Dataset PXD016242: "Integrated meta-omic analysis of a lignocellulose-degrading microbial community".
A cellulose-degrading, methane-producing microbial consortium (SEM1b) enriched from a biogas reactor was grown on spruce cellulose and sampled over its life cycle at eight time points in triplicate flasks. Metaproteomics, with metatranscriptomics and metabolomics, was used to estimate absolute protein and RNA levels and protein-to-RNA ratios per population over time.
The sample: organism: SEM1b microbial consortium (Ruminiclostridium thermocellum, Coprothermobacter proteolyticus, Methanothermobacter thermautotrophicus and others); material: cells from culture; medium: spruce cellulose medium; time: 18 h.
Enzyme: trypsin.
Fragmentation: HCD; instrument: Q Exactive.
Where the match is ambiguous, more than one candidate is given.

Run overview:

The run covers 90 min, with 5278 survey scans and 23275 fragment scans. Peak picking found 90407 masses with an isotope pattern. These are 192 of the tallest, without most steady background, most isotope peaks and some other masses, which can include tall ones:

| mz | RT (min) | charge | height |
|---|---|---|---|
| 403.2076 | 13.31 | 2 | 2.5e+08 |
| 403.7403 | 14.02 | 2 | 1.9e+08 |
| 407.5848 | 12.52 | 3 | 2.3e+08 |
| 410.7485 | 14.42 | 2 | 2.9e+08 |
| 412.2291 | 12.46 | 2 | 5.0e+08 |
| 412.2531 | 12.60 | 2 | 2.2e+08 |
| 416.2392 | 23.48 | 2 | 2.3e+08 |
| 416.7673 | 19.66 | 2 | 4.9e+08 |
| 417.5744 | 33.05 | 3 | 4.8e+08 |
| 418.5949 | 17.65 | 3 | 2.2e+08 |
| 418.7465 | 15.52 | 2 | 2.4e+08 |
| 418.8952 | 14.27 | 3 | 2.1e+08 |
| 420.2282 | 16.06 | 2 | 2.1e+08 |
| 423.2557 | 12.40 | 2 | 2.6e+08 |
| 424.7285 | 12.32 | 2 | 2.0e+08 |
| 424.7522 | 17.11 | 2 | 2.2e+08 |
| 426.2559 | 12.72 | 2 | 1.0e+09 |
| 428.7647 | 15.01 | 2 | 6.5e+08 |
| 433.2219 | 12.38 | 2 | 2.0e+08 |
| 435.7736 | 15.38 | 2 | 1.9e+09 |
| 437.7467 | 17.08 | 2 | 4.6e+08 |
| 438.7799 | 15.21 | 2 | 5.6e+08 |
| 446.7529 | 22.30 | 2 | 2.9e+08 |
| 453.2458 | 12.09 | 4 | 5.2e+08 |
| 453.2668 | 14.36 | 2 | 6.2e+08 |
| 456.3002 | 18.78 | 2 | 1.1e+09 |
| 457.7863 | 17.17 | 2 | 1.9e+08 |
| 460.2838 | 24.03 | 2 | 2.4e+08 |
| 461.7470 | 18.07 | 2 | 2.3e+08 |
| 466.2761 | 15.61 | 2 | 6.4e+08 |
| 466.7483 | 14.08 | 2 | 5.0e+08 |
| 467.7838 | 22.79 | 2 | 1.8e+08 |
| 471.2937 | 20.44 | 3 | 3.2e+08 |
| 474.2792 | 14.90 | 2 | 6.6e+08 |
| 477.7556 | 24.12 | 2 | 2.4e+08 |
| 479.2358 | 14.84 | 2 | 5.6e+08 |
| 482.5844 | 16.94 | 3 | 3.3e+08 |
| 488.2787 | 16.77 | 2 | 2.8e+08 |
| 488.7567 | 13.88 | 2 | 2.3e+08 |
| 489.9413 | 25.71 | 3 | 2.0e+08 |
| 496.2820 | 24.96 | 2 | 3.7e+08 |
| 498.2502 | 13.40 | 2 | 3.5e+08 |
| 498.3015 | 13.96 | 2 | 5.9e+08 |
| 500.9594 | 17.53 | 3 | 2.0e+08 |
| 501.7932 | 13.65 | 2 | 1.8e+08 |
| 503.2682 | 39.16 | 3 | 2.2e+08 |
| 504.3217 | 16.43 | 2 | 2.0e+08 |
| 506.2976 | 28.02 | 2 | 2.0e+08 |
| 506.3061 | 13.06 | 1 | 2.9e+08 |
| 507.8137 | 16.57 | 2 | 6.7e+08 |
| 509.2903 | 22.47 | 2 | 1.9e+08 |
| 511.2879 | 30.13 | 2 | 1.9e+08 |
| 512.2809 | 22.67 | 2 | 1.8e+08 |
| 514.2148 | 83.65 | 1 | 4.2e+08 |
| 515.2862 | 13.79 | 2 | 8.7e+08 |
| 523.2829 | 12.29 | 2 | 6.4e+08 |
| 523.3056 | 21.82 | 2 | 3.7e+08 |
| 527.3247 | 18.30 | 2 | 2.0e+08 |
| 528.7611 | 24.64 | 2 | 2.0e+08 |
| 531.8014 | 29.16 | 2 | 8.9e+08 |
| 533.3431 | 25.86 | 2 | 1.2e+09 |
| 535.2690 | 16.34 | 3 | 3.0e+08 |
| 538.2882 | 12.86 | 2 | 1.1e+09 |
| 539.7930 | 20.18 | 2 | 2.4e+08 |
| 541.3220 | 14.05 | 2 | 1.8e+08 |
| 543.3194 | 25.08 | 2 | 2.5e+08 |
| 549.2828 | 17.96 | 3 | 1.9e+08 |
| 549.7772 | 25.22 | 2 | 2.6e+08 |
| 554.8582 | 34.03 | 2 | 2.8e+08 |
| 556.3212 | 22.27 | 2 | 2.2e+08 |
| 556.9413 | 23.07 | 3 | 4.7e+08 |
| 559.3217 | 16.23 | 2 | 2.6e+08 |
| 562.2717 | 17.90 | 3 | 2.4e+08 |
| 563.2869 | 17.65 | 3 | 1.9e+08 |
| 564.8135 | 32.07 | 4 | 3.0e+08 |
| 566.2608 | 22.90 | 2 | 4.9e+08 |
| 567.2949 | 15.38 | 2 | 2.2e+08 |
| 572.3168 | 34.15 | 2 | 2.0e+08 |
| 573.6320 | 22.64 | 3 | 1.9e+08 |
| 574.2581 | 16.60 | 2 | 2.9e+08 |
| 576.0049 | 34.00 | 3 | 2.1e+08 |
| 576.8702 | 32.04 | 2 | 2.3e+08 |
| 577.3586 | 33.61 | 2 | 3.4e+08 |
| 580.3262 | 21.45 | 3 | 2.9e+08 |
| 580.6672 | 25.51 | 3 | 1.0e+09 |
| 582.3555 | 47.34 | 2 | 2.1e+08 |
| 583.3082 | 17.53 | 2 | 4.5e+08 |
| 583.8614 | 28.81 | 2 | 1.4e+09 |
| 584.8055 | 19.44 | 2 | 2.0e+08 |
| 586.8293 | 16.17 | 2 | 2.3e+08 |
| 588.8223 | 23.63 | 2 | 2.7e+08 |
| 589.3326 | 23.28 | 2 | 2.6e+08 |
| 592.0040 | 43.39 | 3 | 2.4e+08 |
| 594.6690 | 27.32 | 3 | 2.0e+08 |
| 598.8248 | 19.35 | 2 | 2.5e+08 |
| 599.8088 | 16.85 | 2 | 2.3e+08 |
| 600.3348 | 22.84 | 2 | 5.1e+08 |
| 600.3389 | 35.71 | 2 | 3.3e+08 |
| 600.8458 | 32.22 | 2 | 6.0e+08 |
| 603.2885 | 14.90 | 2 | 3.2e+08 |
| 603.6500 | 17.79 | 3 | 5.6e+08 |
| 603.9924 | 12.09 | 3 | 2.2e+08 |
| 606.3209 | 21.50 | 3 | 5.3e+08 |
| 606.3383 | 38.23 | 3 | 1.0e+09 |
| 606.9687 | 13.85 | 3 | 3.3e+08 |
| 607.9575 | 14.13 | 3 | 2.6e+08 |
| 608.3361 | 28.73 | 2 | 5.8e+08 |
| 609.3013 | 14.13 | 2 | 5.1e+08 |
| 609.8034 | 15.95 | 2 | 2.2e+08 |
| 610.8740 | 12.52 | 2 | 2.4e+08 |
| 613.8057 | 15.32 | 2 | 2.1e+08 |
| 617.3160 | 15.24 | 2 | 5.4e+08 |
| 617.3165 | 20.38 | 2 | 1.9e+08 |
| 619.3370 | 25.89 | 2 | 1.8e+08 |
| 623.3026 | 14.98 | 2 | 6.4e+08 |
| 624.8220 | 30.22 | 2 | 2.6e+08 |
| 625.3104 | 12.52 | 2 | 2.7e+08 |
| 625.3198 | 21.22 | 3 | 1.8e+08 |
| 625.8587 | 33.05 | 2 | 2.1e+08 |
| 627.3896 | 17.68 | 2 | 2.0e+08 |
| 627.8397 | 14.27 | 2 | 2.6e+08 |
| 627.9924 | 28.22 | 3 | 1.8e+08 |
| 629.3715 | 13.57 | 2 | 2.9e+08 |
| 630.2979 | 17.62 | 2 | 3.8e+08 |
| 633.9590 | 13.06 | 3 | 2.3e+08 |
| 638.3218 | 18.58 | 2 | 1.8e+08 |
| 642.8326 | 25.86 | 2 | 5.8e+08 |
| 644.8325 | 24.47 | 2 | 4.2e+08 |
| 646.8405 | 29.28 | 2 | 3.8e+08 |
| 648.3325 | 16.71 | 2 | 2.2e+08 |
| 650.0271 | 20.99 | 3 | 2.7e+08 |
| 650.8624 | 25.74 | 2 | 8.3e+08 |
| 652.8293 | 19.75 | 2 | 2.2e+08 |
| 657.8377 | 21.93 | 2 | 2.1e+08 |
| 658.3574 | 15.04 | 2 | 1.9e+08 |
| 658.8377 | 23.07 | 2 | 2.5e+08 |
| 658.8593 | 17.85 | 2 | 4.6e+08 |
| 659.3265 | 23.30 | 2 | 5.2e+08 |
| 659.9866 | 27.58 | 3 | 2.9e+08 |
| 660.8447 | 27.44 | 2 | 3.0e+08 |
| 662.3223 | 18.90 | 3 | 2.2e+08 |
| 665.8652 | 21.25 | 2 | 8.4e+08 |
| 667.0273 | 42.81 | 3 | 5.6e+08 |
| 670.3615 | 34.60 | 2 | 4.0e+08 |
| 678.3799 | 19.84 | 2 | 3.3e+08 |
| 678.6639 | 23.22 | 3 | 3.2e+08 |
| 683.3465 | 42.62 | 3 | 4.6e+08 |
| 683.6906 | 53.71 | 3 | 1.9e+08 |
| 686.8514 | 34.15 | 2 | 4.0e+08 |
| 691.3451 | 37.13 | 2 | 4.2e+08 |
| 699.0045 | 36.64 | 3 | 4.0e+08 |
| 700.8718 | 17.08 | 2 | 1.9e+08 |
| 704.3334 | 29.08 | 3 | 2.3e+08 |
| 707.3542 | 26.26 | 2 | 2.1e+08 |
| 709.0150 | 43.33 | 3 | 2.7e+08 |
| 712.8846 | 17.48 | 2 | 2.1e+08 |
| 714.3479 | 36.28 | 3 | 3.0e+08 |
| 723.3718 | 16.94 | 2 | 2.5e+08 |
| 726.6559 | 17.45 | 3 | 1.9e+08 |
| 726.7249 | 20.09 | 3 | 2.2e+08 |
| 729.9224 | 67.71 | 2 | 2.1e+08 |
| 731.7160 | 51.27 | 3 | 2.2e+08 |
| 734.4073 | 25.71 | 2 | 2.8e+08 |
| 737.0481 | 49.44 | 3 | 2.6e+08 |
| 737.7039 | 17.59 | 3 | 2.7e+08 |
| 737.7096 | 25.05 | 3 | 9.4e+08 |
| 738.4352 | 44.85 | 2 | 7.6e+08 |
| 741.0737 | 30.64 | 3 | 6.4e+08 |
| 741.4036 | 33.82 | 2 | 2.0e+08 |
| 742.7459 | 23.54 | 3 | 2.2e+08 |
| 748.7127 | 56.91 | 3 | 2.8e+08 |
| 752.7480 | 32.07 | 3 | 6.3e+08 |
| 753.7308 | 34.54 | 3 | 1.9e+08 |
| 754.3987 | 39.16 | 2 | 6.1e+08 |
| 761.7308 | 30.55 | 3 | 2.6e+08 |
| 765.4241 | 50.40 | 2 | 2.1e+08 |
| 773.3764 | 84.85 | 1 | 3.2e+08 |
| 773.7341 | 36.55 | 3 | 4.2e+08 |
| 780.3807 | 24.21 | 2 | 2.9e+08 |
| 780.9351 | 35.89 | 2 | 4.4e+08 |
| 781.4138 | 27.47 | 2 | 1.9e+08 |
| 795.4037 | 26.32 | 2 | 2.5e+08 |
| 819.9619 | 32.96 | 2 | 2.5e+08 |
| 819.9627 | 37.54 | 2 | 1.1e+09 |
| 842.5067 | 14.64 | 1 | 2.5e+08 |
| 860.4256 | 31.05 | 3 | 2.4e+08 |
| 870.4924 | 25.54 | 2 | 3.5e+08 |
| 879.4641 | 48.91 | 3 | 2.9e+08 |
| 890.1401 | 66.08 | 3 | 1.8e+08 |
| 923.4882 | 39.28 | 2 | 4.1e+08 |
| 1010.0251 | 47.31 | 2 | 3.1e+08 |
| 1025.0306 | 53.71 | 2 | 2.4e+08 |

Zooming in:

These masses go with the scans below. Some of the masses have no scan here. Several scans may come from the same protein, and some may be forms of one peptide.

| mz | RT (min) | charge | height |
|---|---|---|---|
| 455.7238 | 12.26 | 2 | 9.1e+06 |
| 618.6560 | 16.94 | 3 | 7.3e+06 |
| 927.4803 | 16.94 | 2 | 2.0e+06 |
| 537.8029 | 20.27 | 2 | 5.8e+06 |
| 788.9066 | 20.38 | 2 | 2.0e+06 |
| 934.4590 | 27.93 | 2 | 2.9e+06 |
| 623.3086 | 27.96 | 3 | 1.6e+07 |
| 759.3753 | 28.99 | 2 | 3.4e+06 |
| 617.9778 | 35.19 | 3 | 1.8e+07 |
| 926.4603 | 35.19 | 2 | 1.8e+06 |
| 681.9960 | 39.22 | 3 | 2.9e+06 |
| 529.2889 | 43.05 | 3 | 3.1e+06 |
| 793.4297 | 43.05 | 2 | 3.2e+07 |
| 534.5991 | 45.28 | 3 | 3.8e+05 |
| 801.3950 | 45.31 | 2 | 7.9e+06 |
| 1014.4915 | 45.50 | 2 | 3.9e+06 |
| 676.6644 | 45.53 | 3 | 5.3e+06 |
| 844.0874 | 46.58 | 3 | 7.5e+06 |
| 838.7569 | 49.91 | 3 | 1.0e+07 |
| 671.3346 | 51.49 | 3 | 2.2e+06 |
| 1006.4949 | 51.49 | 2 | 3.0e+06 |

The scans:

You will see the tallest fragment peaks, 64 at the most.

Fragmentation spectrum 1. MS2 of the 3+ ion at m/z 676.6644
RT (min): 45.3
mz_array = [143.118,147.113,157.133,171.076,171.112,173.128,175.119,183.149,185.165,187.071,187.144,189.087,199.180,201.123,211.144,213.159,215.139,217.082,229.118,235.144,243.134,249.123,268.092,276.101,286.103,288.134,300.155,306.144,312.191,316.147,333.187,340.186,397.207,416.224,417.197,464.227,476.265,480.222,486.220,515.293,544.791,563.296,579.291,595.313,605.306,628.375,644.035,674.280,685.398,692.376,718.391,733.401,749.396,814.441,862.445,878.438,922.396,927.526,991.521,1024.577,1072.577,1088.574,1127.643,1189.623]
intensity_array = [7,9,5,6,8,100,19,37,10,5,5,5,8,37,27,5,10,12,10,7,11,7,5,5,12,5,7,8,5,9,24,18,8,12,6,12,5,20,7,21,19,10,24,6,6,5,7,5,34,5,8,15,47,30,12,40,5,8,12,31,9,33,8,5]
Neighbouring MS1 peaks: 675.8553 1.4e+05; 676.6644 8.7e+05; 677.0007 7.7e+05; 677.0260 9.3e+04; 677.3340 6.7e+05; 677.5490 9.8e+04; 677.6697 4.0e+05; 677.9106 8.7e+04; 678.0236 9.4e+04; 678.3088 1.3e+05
Interpretation: SIDTSMGFTPLEGLVM(+15.99)GTR
Confidence: 99%
Fragment matches: y1 (175.12), y3 (333.19), y4 (480.22), y5 (579.29), y6 (692.38), y7 (749.40), y8 (878.44), y9 (991.52), y10 (1088.57), y10^2 (544.79), y11 (1189.62), y11^2 (595.31), b2 (201.12), b3 (316.15), b4 (417.20), y4-CH4SO (416.22), y5-CH4SO (515.29), y6-CH4SO (628.38), y7-CH4SO (685.40), y8-CH4SO (814.44), y9-CH4SO (927.53), y10-CH4SO (1024.58), b5-H2O (486.22), b7-H2O (674.28), b9-H2O (922.40), a2 (173.13), int GL-CO (143.12), int TS-H2O (171.08), int GL (171.11), int PL-CO (183.15), int LV-CO (185.17), int EG (187.07), int TS (189.09), int PL (211.14), int LV (213.16), int LE-CO (215.14), int DT (217.08), int ID (229.12), int LE (243.13), int FT (249.12), int SMG (276.10), int GFT-H2O (288.13), int LEG (300.16), int GFT (306.14), int TPL (312.19), int PLE (340.19), int PLEG (397.21)

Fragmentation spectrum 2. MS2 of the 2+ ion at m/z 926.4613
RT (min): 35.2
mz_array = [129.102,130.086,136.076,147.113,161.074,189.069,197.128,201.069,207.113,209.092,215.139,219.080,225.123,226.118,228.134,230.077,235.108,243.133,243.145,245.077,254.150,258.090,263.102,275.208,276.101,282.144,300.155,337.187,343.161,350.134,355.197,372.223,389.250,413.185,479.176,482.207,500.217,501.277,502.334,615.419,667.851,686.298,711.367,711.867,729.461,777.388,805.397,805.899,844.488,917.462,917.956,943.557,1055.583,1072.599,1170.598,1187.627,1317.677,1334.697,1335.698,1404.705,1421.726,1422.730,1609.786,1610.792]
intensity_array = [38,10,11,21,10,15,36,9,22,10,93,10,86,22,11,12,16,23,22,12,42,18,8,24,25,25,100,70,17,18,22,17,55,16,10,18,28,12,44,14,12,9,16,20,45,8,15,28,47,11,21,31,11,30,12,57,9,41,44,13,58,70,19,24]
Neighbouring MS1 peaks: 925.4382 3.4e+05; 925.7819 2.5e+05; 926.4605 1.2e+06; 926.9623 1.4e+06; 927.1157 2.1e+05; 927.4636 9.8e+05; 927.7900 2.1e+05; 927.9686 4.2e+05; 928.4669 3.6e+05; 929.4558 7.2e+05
Interpretation: ELGMSFDEVDNLLNKK
Confidence: 99%
Fragment matches: y1 (147.11), y2 (275.21), y3 (389.25), y4 (502.33), y5 (615.42), y6 (729.46), y7 (844.49), y8 (943.56), y9 (1072.60), y10 (1187.63), y11 (1334.70), y11^2 (667.85), y12 (1421.73), y12^2 (711.37), y14 (1609.79), y14^2 (805.40), b2 (243.13), b3 (300.16), y1-H2O (129.10), y1-NH3 (130.09), y3-NH3 (372.22), y10-NH3 (1170.60), y11-NH3 (1317.68), y12-NH3 (1404.71), b2-H2O (225.12), b3-H2O (282.14), b4-H2O (413.19), b5-H2O (500.22), a2 (215.14), parent-H2O^2 (917.46), parent-NH3^2 (917.96), int GM-CO (161.07), int GM (189.07), int MS-H2O (201.07), int SF-CO (207.11), int MS (219.08), int NL (228.13), int DN (230.08), int SF (235.11), int NK (243.15), int DE (245.08), int GMS-H2O (258.09), int FD (263.10), int GMS (276.10), int DNL (343.16), int SFD (350.13), int SFDE (479.18), y12^2 iso1 (711.87), y14^2 iso1 (805.90), y11 iso1 (1335.70), y12 iso1 (1422.73), y14 iso1 (1610.79)

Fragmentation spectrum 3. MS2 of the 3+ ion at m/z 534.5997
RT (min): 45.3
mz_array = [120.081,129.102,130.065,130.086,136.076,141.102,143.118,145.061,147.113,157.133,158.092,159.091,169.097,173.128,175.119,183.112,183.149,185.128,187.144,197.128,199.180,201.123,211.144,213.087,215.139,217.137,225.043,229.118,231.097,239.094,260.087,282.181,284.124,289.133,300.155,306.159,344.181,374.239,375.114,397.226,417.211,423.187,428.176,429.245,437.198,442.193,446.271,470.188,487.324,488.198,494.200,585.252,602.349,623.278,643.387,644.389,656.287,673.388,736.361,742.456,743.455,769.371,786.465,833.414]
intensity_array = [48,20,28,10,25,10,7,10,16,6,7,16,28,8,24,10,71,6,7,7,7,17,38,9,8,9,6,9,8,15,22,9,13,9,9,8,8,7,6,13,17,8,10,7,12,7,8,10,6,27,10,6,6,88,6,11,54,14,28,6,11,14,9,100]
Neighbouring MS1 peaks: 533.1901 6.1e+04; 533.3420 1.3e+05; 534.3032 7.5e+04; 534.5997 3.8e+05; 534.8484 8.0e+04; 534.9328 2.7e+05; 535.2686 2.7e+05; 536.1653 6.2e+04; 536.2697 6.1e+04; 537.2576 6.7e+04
Interpretation: SGDLDPAIPIWMMR
Confidence: 99%
Fragment matches: y1 (175.12), y2 (306.16), y3 (437.20), y4 (623.28), y5 (736.36), y6 (833.41), y6^2 (417.21), b2 (145.06), b3 (260.09), b5 (488.20), b6 (585.25), b7 (656.29), b8 (769.37), y1-NH3 (158.09), y2-NH3 (289.13), b5-H2O (470.19), int PA-CO (141.10), int AI-CO (157.13), int PA (169.10), int IP-CO (183.15), int AI (185.13), int DL-CO (201.12), int IP (211.14), int DP (213.09), int DL (229.12), int PAI (282.18), int DPA (284.12), int PIW (397.23), imm. W (159.09)

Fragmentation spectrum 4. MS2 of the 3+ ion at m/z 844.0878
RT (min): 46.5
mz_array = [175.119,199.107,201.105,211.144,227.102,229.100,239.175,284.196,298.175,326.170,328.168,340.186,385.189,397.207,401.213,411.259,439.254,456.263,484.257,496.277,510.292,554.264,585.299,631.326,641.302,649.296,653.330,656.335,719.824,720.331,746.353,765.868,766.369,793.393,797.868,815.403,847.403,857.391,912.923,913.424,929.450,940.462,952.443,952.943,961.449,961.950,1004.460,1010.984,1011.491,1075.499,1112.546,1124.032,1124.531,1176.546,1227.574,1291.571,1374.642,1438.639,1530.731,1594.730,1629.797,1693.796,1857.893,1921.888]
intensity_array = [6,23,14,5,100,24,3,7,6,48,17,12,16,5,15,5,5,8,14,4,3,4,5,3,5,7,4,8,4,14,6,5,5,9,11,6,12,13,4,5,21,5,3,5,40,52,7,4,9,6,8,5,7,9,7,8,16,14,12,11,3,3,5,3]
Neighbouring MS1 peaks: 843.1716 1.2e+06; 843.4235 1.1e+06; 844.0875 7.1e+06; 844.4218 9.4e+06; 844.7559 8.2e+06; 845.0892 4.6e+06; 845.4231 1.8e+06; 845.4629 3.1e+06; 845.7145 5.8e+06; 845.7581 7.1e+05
Interpretation: AVLPEVPMVGVFDTAFHATM(+15.99)PER
Confidence: 99%
Fragment matches: y1 (175.12), y3 (401.21), y5 (649.30), y6 (720.33), y7 (857.39), y8 (1004.46), y9 (1075.50), y10 (1176.55), y11 (1291.57), y12 (1438.64), y12^2 (719.82), y14 (1594.73), y14^2 (797.87), y15 (1693.80), y15^2 (847.40), y16^2 (912.92), y17 (1921.89), y17^2 (961.45), y18^2 (1010.98), y20^2 (1124.03), b3 (284.20), b5 (510.29), y5-CH4SO (585.30), y6-CH4SO (656.34), y7-CH4SO (793.39), y8-CH4SO (940.46), y10-CH4SO (1112.55), y11-CH4SO (1227.57), y12-CH4SO (1374.64), y14-CH4SO (1530.73), y14-CH4SO^2 (765.87), y15-CH4SO (1629.80), y15-CH4SO^2 (815.40), y17-CH4SO (1857.89), y17-CH4SO^2 (929.45), y17-H2O^2 (952.44), y17-NH3^2 (952.94), int PEV (326.17), int VPM (328.17), int LPE (340.19), int PMVG (385.19), int VLPE (439.25), int PMVGV (484.26), int PEVPM (554.26), int PMVGVF (631.33), int PEVPMV (653.33), y14-CH4SO^2 iso1 (766.37), y16^2 iso1 (913.42), y17^2 iso1 (961.95), y18^2 iso1 (1011.49), y20^2 iso1 (1124.53)

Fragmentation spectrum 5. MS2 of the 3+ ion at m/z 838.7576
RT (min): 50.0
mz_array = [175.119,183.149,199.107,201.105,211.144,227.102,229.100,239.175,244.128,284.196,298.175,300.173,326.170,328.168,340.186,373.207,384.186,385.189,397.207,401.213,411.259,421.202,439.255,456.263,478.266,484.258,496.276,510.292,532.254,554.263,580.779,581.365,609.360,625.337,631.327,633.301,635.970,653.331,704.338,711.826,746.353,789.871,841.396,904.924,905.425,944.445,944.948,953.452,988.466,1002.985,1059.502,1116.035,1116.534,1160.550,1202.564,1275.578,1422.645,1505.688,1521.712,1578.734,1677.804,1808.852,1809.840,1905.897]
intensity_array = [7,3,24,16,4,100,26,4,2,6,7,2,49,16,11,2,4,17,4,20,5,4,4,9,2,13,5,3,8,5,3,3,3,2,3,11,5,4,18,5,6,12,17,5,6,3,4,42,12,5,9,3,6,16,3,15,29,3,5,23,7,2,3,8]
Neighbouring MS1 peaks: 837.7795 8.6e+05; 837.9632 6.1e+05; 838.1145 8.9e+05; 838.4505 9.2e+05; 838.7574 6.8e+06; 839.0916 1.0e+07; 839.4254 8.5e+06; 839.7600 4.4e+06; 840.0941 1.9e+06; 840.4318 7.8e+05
Relative to scan 4, the neutral mass is about 15.99 Da lighter. The peaks in common include that scan's b3, b5, y1 and y3. Moved by the same mass: scan 4's y5 to 633.30, y6 to 704.34, y7 to 841.40, y8 to 988.47, y9 to 1059.50.
Interpretation: AVLPEVPMVGVFDTAFHATMPER
Confidence: 99%
Fragment matches: y1 (175.12), y3 (401.21), y4 (532.25), y5 (633.30), y6 (704.34), y7 (841.40), y7^2 (421.20), y8 (988.47), y9 (1059.50), y10 (1160.55), y10^2 (580.78), y11 (1275.58), y12 (1422.65), y12^2 (711.83), y13 (1521.71), y14 (1578.73), y14^2 (789.87), y15 (1677.80), y16 (1808.85), y16^2 (904.92), y17 (1905.90), y17^2 (953.45), y18^2 (1002.99), y20^2 (1116.04), b3 (284.20), b5 (510.29), b6 (609.36), y3-NH3 (384.19), y17-H2O^2 (944.45), a6 (581.37), int LP-CO (183.15), int PE-CO (199.11), int PM-CO (201.11), int LP (211.14), int PE (227.10), int PM (229.10), int PEV (326.17), int VPM (328.17), int LPE (340.19), int PMVG (385.19), int VLPE (439.26), int PMVGV (484.26), int PEVPM (554.26), int PMVGVF (631.33), int PEVPMV (653.33), y16^2 iso1 (905.43), y17-H2O^2 iso1 (944.95), y20^2 iso1 (1116.53), y16 iso1 (1809.84)

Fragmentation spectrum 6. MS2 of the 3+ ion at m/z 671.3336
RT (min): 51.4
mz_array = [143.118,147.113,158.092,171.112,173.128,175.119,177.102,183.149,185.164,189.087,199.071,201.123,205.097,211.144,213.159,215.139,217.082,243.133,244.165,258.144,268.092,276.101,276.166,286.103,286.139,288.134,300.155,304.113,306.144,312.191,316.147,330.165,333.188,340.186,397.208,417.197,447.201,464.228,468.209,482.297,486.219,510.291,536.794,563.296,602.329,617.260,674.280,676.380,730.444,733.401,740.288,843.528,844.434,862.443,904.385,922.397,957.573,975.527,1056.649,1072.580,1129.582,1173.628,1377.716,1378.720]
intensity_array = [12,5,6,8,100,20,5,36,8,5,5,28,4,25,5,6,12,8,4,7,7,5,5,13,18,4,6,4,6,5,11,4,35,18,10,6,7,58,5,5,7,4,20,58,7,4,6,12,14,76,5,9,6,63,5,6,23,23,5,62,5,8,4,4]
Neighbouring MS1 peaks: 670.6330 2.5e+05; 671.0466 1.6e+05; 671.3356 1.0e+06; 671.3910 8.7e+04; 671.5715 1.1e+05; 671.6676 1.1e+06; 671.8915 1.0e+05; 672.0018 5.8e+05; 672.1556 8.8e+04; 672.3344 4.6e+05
Relative to scan 1, this peptide measures about 15.99 Da lighter. Recurring here: that scan's b2, b3, b4, y1 and y3. Moved by the same mass: that scan's y4 to 464.23, y5 to 563.30, y6 to 676.38, y7 to 733.40, y8 to 862.44.
Interpretation: SIDTSMGFTPLEGLVMGTR
Confidence: 99%
Fragment matches: y1 (175.12), y2 (276.17), y3 (333.19), y4 (464.23), y5 (563.30), y6 (676.38), y7 (733.40), y8 (862.44), y9 (975.53), y10 (1072.58), y10^2 (536.79), y11 (1173.63), y13 (1377.72), b2 (201.12), b3 (316.15), b4 (417.20), y1-NH3 (158.09), y4-NH3 (447.20), y8-H2O (844.43), b5-H2O (486.22), b6-H2O (617.26), b7-H2O (674.28), b9-H2O (922.40), a2 (173.13), int GL-CO (143.12), int GL (171.11), int GF-CO (177.10), int PL-CO (183.15), int LV-CO (185.16), int TS (189.09), int DT-H2O (199.07), int GF (205.10), int PL (211.14), int LV (213.16), int LE-CO (215.14), int DT (217.08), int LE (243.13), int SMG (276.10), int DTS-H2O (286.10), int GFT-H2O (288.13), int LEG (300.16), int DTS (304.11), int GFT (306.14), int TPL (312.19), int IDT (330.17), int PLE (340.19), int PLEG (397.21), int PLEGL (510.29), y13 iso1 (1378.72)

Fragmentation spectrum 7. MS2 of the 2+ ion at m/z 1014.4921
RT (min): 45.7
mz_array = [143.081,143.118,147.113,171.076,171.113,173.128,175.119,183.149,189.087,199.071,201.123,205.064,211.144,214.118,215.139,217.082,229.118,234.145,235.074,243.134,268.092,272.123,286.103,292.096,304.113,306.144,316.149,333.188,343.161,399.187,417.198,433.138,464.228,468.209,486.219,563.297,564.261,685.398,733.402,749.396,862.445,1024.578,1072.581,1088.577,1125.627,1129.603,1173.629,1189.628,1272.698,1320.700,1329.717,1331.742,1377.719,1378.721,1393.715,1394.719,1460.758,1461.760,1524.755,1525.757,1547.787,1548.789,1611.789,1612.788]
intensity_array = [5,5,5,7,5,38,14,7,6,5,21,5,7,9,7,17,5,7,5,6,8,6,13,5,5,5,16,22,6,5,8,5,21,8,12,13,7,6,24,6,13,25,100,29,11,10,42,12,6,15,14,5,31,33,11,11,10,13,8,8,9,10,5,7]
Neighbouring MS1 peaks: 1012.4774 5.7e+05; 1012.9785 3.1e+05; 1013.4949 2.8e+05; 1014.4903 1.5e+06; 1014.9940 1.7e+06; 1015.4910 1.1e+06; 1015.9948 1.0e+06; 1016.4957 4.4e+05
The same neutral mass as scan 1, in a different charge state and at about the same time. A modification may sit on another residue here, which would move the fragments between the two sites. Shared peaks include scan 1's b2, b3, b4, y1 and y3.
Interpretation: SIDTSM(+15.99)GFTPLEGLVMGTR
Confidence: 99%
Fragment matches: y1 (175.12), y3 (333.19), y4 (464.23), y5 (563.30), y7 (733.40), y8 (862.45), y10 (1072.58), y11 (1173.63), y12 (1320.70), y13 (1377.72), y14 (1524.76), y15 (1611.79), b2 (201.12), b3 (316.15), b4 (417.20), y14-CH4SO (1460.76), y15-CH4SO (1547.79), b4-H2O (399.19), b5-H2O (486.22), a2 (173.13), int GL-CO (143.12), int TS-H2O (171.08), int GL (171.11), int PL-CO (183.15), int TS (189.09), int DT-H2O (199.07), int M(+15.99)G (205.06), int PL (211.14), int LE-CO (215.14), int DT (217.08), int ID (229.12), int SM(+15.99) (235.07), int LE (243.13), int DTS-H2O (286.10), int SM(+15.99)G (292.10), int DTS (304.11), int GFT (306.14), y13 iso1 (1378.72), y14-CH4SO iso1 (1461.76), y14 iso1 (1525.76), y15-CH4SO iso1 (1548.79), y15 iso1 (1612.79)

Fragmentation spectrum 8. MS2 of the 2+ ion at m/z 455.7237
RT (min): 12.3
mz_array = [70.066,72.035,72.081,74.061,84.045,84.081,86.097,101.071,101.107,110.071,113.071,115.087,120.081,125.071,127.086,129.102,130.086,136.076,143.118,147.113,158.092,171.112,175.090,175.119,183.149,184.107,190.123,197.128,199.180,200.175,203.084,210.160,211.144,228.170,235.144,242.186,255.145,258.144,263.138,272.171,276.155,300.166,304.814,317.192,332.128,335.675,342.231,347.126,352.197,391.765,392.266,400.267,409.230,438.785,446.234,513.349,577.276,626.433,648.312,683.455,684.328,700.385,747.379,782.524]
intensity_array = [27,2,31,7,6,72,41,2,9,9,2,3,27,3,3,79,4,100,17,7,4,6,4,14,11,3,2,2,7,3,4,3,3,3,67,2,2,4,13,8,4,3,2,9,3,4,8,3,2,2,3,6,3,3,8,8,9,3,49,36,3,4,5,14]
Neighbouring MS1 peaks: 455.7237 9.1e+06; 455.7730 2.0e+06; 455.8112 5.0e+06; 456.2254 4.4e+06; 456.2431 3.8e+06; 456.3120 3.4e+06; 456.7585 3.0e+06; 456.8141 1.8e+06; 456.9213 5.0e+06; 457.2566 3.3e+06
Interpretation: YVAMEAAR
Confidence: 90%
Fragment matches: y1 (175.12), y3 (317.19), y4 (446.23), y5 (577.28), y6 (648.31), y7 (747.38), b2 (263.14), y1-NH3 (158.09), y3-NH3 (300.17), a2 (235.14), int AME (332.13), imm. V (72.08), imm. E-H2O (84.05), imm. Y (136.08)
Another precursor seems to contribute: KVGLIKPR (2+, m/z 455.81): b2 (228.17), y2 (272.17), y3 (400.27), y4 (513.35), y5 (626.43), y6 (683.46), y7 (782.52)

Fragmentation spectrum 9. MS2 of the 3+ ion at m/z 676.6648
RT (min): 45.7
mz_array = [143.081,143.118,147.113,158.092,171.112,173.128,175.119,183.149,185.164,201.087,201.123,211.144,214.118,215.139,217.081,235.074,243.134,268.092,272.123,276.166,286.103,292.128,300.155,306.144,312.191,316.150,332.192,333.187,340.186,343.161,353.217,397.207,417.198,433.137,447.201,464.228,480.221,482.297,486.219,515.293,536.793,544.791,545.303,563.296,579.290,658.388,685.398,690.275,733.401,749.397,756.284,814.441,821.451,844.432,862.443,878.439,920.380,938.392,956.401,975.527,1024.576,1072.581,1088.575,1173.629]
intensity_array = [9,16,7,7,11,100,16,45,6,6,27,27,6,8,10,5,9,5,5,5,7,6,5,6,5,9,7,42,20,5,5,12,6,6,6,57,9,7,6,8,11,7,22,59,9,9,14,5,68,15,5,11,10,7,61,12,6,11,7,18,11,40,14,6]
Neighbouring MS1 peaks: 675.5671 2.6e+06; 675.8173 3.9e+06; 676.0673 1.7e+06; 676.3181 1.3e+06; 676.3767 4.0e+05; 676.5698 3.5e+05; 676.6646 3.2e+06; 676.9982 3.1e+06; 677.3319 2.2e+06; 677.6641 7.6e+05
The same precursor as scan 1 and at about the same time. A modification may sit on another residue here, which would move the fragments between the two sites. The peaks in common include that scan's b2, b3, b4, y1 and y3.
Interpretation: SIDTSM(+15.99)GFTPLEGLVMGTR
Confidence: 99%
Fragment matches: y1 (175.12), y2 (276.17), y3 (333.19), y4 (464.23), y5 (563.30), y7 (733.40), y8 (862.44), y9 (975.53), y10 (1072.58), y10^2 (536.79), y11 (1173.63), b2 (201.12), b3 (316.15), b4 (417.20), b9 (956.40), y1-NH3 (158.09), y4-NH3 (447.20), y8-H2O (844.43), b5-H2O (486.22), b7-H2O (690.28), b9-H2O (938.39), a2 (173.13), int GL-CO (143.12), int GL (171.11), int PL-CO (183.15), int PL (211.14), int LE-CO (215.14), int DT (217.08), int SM(+15.99) (235.07), int LE (243.13), int LEG (300.16), int GFT (306.14), int TPL (312.19), int PLE (340.19), int PLEG (397.21)

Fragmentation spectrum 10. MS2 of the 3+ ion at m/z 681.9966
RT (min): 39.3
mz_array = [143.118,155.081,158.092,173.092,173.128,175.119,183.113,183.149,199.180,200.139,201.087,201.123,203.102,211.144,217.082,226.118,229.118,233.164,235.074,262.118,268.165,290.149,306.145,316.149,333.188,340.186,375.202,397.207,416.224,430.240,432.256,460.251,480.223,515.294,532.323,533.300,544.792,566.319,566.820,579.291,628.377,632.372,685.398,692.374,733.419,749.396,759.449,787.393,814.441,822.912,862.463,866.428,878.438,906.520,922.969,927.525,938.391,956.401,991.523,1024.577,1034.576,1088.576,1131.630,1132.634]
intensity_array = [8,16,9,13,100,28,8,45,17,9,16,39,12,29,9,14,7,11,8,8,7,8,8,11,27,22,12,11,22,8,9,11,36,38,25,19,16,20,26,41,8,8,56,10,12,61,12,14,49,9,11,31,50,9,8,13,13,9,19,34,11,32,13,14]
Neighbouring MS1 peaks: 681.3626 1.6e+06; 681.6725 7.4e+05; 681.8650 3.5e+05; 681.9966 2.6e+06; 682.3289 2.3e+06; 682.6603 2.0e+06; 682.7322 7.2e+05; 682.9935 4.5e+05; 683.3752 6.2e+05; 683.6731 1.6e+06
Relative to scan 9, this peptide measures about 16.00 Da heavier. The peaks in common include that scan's b2, b3, b9, y1 and y3. Moved by the same mass: that scan's y4 to 480.22, y5 to 579.29, y7 to 749.40, y8 to 878.44, y9 to 991.52.
Interpretation: SIDTSM(+15.99)GFTPLEGLVM(+15.99)GTR
Confidence: 99%
Fragment matches: y1 (175.12), y3 (333.19), y4 (480.22), y5 (579.29), y5^2 (290.15), y6 (692.37), y7 (749.40), y7^2 (375.20), y8 (878.44), y9 (991.52), y10 (1088.58), y10^2 (544.79), b2 (201.12), b3 (316.15), b9 (956.40), y1-NH3 (158.09), y4-CH4SO (416.22), y5-CH4SO (515.29), y6-CH4SO (628.38), y7-CH4SO (685.40), y8-CH4SO (814.44), y9-CH4SO (927.53), y10-CH4SO (1024.58), b2-H2O (183.11), b9-H2O (938.39), a2 (173.13), int PL-CO (183.15), int PL (211.14), int DT (217.08), int ID (229.12), int SM(+15.99) (235.07), int GFT (306.15), int PLE (340.19), int PLEG (397.21)
Another precursor seems to contribute: TEPGAFNLPLFR (2+, m/z 681.36): y4 (532.32), y6 (759.45), y7 (906.52), y9 (1034.58), y10 (1131.63)

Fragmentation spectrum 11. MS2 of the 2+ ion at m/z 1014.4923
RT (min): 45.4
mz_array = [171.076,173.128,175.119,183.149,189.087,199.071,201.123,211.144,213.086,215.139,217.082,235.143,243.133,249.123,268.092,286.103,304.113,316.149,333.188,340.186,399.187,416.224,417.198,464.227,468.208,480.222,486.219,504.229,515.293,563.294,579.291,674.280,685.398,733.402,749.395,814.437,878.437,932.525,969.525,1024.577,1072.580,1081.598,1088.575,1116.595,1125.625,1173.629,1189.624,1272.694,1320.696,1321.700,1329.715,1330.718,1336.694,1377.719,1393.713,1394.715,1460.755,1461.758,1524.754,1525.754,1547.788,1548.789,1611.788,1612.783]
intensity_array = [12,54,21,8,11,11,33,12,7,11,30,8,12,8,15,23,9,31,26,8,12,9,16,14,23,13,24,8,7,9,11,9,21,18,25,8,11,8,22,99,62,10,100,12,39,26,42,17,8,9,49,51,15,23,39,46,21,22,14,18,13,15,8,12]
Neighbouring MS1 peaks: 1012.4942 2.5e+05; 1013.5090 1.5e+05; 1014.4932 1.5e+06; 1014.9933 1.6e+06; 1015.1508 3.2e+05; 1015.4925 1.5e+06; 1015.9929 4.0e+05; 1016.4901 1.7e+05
Same precursor as scan 7 and at about the same time. A modification may sit on another residue here, which would move the fragments between the two sites. The peaks in common include scan 7's b2, b3, b4, y1, y3, y14 and y15.
Interpretation: SIDTSMGFTPLEGLVM(+15.99)GTR
Confidence: 99%
Fragment matches: y1 (175.12), y3 (333.19), y4 (480.22), y5 (579.29), y7 (749.40), y8 (878.44), y10 (1088.58), y11 (1189.62), y12 (1336.69), y13 (1393.71), y14 (1524.75), y15 (1611.79), b2 (201.12), b3 (316.15), b4 (417.20), b5 (504.23), y4-CH4SO (416.22), y5-CH4SO (515.29), y7-CH4SO (685.40), y8-CH4SO (814.44), y10-CH4SO (1024.58), y11-CH4SO (1125.63), y12-CH4SO (1272.69), y13-CH4SO (1329.72), y14-CH4SO (1460.76), y15-CH4SO (1547.79), b4-H2O (399.19), b5-H2O (486.22), b7-H2O (674.28), a2 (173.13), int DTS-H2O (286.10), int DTS (304.11), int PLE (340.19), y13-CH4SO iso1 (1330.72), y13 iso1 (1394.72), y14-CH4SO iso1 (1461.76), y14 iso1 (1525.75), y15-CH4SO iso1 (1548.79), y15 iso1 (1612.78)

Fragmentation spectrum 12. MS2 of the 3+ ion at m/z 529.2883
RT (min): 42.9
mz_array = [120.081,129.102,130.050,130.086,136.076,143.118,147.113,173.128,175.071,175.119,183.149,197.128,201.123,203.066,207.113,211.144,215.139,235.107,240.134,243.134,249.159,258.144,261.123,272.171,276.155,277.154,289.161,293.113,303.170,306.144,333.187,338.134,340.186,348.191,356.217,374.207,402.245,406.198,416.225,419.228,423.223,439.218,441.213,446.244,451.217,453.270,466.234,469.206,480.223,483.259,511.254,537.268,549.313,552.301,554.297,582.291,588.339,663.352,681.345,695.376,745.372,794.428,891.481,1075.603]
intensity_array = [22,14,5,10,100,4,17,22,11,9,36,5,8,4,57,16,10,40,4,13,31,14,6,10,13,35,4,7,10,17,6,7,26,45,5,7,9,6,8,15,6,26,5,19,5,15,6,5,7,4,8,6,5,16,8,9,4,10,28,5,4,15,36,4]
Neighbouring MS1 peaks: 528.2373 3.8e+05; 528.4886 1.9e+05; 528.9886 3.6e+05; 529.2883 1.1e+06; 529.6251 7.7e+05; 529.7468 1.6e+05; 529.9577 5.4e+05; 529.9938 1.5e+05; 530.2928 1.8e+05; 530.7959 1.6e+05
Interpretation: AYLYALPIELYEK
Confidence: 99%
Fragment matches: y1 (147.11), y2 (276.16), y3 (439.22), y4 (552.30), y5 (681.35), y6 (794.43), y7 (891.48), y7^2 (446.24), y9 (1075.60), b2 (235.11), b3 (348.19), b4 (511.25), b5 (582.29), b6 (695.38), y1-H2O (129.10), y1-NH3 (130.09), y2-H2O (258.14), a2 (207.11), a4 (483.26), a5 (554.30), int LP-CO (183.15), int LP (211.14), int IE-CO (215.14), int IE (243.13), int YL-CO (249.16), int YL (277.15), int YE (293.11), int PIE (340.19), int IEL (356.22), int ELY (406.20), int LPIE (453.27), int PIELYE (745.37), imm. Y (136.08)

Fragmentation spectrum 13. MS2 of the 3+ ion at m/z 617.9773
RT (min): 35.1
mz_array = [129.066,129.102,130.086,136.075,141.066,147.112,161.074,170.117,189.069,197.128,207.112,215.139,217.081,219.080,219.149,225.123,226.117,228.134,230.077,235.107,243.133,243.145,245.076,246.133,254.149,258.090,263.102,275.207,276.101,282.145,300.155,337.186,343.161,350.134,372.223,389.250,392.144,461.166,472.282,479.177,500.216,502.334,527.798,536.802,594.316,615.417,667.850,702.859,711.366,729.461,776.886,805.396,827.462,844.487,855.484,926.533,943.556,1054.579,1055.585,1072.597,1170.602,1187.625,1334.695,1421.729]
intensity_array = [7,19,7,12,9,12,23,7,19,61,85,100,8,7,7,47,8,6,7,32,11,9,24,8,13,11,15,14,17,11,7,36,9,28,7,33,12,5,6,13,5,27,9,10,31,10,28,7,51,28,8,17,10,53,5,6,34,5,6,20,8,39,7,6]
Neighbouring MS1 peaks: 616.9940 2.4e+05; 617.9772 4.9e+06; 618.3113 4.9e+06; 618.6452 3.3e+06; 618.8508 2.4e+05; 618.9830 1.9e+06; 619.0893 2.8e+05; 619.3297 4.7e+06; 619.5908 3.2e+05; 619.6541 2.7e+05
Same neutral mass as scan 2, in a different charge state and at about the same time. Recurring here: that scan's y8, y9, y10, y11, y11^2, y12, y12^2 and y14^2.
Interpretation: ELGMSFDEVDNLLNKK
Confidence: 99%
Fragment matches: y1 (147.11), y2 (275.21), y3 (389.25), y4 (502.33), y5 (615.42), y6 (729.46), y7 (844.49), y8 (943.56), y8^2 (472.28), y9 (1072.60), y9^2 (536.80), y10 (1187.63), y10^2 (594.32), y11 (1334.70), y11^2 (667.85), y12 (1421.73), y12^2 (711.37), y13^2 (776.89), y14^2 (805.40), b2 (243.13), b3 (300.16), y1-H2O (129.10), y1-NH3 (130.09), y3-NH3 (372.22), y7-NH3 (827.46), y8-NH3 (926.53), y9-H2O (1054.58), y9-H2O^2 (527.80), y10-NH3 (1170.60), y12-NH3^2 (702.86), b2-H2O (225.12), b3-H2O (282.15), b5-H2O (500.22), a2 (215.14), int GM-CO (161.07), int GM (189.07), int SF-CO (207.11), int DE-CO (217.08), int MS (219.08), int NL (228.13), int DN (230.08), int SF (235.11), int NK (243.15), int DE (245.08), int GMS-H2O (258.09), int FD (263.10), int GMS (276.10), int DNL (343.16), int SFD (350.13), int FDE (392.14), int SFDE (479.18), y9-H2O iso1 (1055.59)

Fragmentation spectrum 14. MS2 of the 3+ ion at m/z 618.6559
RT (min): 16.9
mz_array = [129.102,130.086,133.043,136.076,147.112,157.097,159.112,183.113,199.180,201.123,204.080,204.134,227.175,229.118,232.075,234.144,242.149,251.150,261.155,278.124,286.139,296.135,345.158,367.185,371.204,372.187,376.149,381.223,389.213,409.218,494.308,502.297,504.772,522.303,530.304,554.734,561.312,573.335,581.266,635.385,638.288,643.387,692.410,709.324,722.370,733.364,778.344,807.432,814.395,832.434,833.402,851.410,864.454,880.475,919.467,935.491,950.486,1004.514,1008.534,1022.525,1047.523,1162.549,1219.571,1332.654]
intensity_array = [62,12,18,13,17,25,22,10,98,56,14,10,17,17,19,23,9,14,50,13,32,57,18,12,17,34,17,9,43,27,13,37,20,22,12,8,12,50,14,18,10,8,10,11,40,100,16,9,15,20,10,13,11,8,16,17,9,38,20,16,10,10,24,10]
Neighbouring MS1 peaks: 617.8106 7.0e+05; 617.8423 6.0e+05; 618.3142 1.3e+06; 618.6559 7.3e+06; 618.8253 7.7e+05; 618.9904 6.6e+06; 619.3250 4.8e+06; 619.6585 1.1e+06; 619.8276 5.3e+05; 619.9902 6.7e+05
Interpretation: IISAHLGN(+0.98)GASVC(+57.02)AIQGGK
Confidence: 99%
Fragment matches: y1 (147.11), y2 (204.13), y3 (261.16), y4 (389.21), y5 (502.30), y6 (573.34), y7 (733.36), y7^2 (367.19), y8 (832.43), y9 (919.47), y11 (1047.52), y12 (1162.55), y13 (1219.57), y14 (1332.65), y17^2 (814.40), b2 (227.18), b5 (522.30), b6 (635.39), b7 (692.41), b8 (807.43), b9 (864.45), b10 (935.49), b11 (1022.53), y1-H2O (129.10), y1-NH3 (130.09), y4-H2O (371.20), y4-NH3 (372.19), b11-H2O (1004.51), a2 (199.18), a5 (494.31), int IS-H2O (183.11), int IS (201.12), int C(+57.02)A-CO (204.08), int C(+57.02)A (232.08), int IQ (242.15), int HL (251.15), int SAH-H2O (278.12), int LGN(+0.98) (286.14), int SAH (296.14), int C(+57.02)AI (345.16), int ISAH (409.22), imm. C(cam) (133.04)

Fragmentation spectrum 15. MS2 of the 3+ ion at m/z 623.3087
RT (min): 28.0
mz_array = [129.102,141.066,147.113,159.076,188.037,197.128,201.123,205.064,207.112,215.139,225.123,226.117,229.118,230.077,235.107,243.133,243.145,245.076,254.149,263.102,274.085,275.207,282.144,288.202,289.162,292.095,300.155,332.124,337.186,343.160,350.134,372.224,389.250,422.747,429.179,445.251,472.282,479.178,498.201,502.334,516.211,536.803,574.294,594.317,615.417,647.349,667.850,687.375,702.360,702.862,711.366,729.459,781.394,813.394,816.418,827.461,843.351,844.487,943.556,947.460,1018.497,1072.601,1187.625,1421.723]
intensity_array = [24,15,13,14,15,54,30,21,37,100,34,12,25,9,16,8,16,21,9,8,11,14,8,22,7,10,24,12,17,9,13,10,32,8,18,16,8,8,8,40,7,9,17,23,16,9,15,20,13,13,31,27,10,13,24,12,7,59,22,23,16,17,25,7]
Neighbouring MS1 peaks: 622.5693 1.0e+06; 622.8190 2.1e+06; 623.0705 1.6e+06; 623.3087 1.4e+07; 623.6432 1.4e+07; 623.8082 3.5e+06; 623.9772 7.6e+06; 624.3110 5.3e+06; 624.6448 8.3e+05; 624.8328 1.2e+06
Against scan 13, this peptide measures about 15.99 Da heavier. Shared peaks include that scan's y8^2, y9, y9^2, y10, y10^2, y11^2, y12 and y12^2. Moved by the same mass, divided by the ion's charge: scan 13's y14^2 to 813.39.
Interpretation: ELGM(+15.99)SFDEVDNLLNKK
Confidence: 99%
Fragment matches: y1 (147.11), y2 (275.21), y3 (389.25), y4 (502.33), y5 (615.42), y6 (729.46), y7 (844.49), y7^2 (422.75), y8 (943.56), y8^2 (472.28), y9 (1072.60), y9^2 (536.80), y10 (1187.63), y10^2 (594.32), y11^2 (667.85), y12 (1421.72), y12^2 (711.37), y14^2 (813.39), b2 (243.13), b3 (300.16), y1-H2O (129.10), y3-NH3 (372.22), y7-NH3 (827.46), y12-H2O^2 (702.36), y14-CH4SO^2 (781.39), b2-H2O (225.12), b3-H2O (282.14), b4-H2O (429.18), b5-H2O (516.21), a2 (215.14), int EV-CO (201.12), int GM(+15.99) (205.06), int SF-CO (207.11), int EV (229.12), int DN (230.08), int SF (235.11), int NK (243.15), int DE (245.08), int FD (263.10), int GM(+15.99)S-H2O (274.09), int GM(+15.99)S (292.10), int SFD-H2O (332.12), int DNL (343.16), int SFD (350.13), int SFDE (479.18), y12-H2O^2 iso1 (702.86)

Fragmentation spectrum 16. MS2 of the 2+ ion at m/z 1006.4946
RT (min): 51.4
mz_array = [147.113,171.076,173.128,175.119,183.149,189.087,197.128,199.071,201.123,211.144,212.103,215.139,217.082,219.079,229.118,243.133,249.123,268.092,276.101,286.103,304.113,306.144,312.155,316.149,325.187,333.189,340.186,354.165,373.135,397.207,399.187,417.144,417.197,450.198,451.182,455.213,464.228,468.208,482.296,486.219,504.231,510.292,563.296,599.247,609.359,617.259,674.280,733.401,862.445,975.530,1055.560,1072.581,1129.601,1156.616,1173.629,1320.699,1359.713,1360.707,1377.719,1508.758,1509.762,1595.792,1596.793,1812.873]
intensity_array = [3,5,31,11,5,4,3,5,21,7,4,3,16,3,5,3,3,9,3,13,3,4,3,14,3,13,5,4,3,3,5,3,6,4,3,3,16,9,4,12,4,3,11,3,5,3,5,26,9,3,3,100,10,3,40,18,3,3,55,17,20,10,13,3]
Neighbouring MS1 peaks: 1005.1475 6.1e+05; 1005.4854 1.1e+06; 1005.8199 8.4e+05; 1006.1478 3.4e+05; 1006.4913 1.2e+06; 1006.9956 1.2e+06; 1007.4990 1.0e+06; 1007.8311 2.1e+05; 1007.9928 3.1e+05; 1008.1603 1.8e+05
The same neutral mass as scan 6, in a different charge state and at about the same time. The peaks in common include that scan's y4, y5, y7, y8, y9, y10, y11 and y13.
Interpretation: SIDTSMGFTPLEGLVMGTR
Confidence: 99%
Fragment matches: y1 (175.12), y3 (333.19), y4 (464.23), y5 (563.30), y7 (733.40), y8 (862.45), y9 (975.53), y10 (1072.58), y11 (1173.63), y12 (1320.70), y13 (1377.72), y14 (1508.76), y15 (1595.79), b2 (201.12), b3 (316.15), b4 (417.20), b5 (504.23), y10-NH3 (1055.56), y13-H2O (1359.71), b4-H2O (399.19), b5-H2O (486.22), b6-H2O (617.26), b7-H2O (674.28), a2 (173.13), int TS-H2O (171.08), int PL-CO (183.15), int TS (189.09), int DT-H2O (199.07), int PL (211.14), int LE-CO (215.14), int DT (217.08), int SM (219.08), int ID (229.12), int LE (243.13), int FT (249.12), int SMG (276.10), int DTS-H2O (286.10), int DTS (304.11), int GFT (306.14), int PLE (340.19), int PLEG (397.21), int PLEGL (510.29), int PLEGLV (609.36), y13-H2O iso1 (1360.71), y14 iso1 (1509.76), y15 iso1 (1596.79)

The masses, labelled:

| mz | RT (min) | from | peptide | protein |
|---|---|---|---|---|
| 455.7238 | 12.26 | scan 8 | YVAMEAAR | ackA |
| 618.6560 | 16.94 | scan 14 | IISAHLGN(+0.98)GASVC(+57.02)AIQGGK | ackA |
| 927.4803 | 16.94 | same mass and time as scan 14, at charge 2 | IISAHLGN(+0.98)GASVC(+57.02)AIQGGK | ackA |
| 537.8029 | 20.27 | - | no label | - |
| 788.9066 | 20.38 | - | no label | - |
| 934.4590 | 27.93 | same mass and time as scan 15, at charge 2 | ELGM(+15.99)SFDEVDNLLNKK | ackA |
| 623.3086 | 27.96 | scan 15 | ELGM(+15.99)SFDEVDNLLNKK | ackA |
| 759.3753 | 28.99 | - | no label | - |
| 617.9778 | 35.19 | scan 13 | ELGMSFDEVDNLLNKK | ackA |
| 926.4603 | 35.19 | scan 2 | ELGMSFDEVDNLLNKK | ackA |
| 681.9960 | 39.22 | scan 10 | SIDTSM(+15.99)GFTPLEGLVM(+15.99)GTR | ackA |
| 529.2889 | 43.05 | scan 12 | AYLYALPIELYEK | ackA |
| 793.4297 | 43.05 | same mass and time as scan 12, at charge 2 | AYLYALPIELYEK | ackA |
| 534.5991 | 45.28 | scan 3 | SGDLDPAIPIWMMR | ackA |
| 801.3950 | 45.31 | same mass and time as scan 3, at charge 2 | SGDLDPAIPIWMMR | ackA |
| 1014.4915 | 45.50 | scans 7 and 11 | SIDTSM(+15.99)GFTPLEGLVMGTR | ackA |
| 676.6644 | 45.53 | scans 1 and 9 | SIDTSM(+15.99)GFTPLEGLVMGTR | ackA |
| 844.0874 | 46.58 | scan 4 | AVLPEVPMVGVFDTAFHATM(+15.99)PER | ackA |
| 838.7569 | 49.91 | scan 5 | AVLPEVPMVGVFDTAFHATMPER | ackA |
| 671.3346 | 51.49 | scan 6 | SIDTSMGFTPLEGLVMGTR | ackA |
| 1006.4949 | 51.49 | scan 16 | SIDTSMGFTPLEGLVMGTR | ackA |

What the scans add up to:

- Scans 1, 2, 3, 4, 5, 6, 7, 8, 9, 10, 11, 12, 13, 14, 15 and 16: 7 peptides of Acetate kinase (ackA, B5Y7W0, Coprothermobacter proteolyticus). These scans cover residues 136-171, 186-193 and 204-271 of its 400 residues.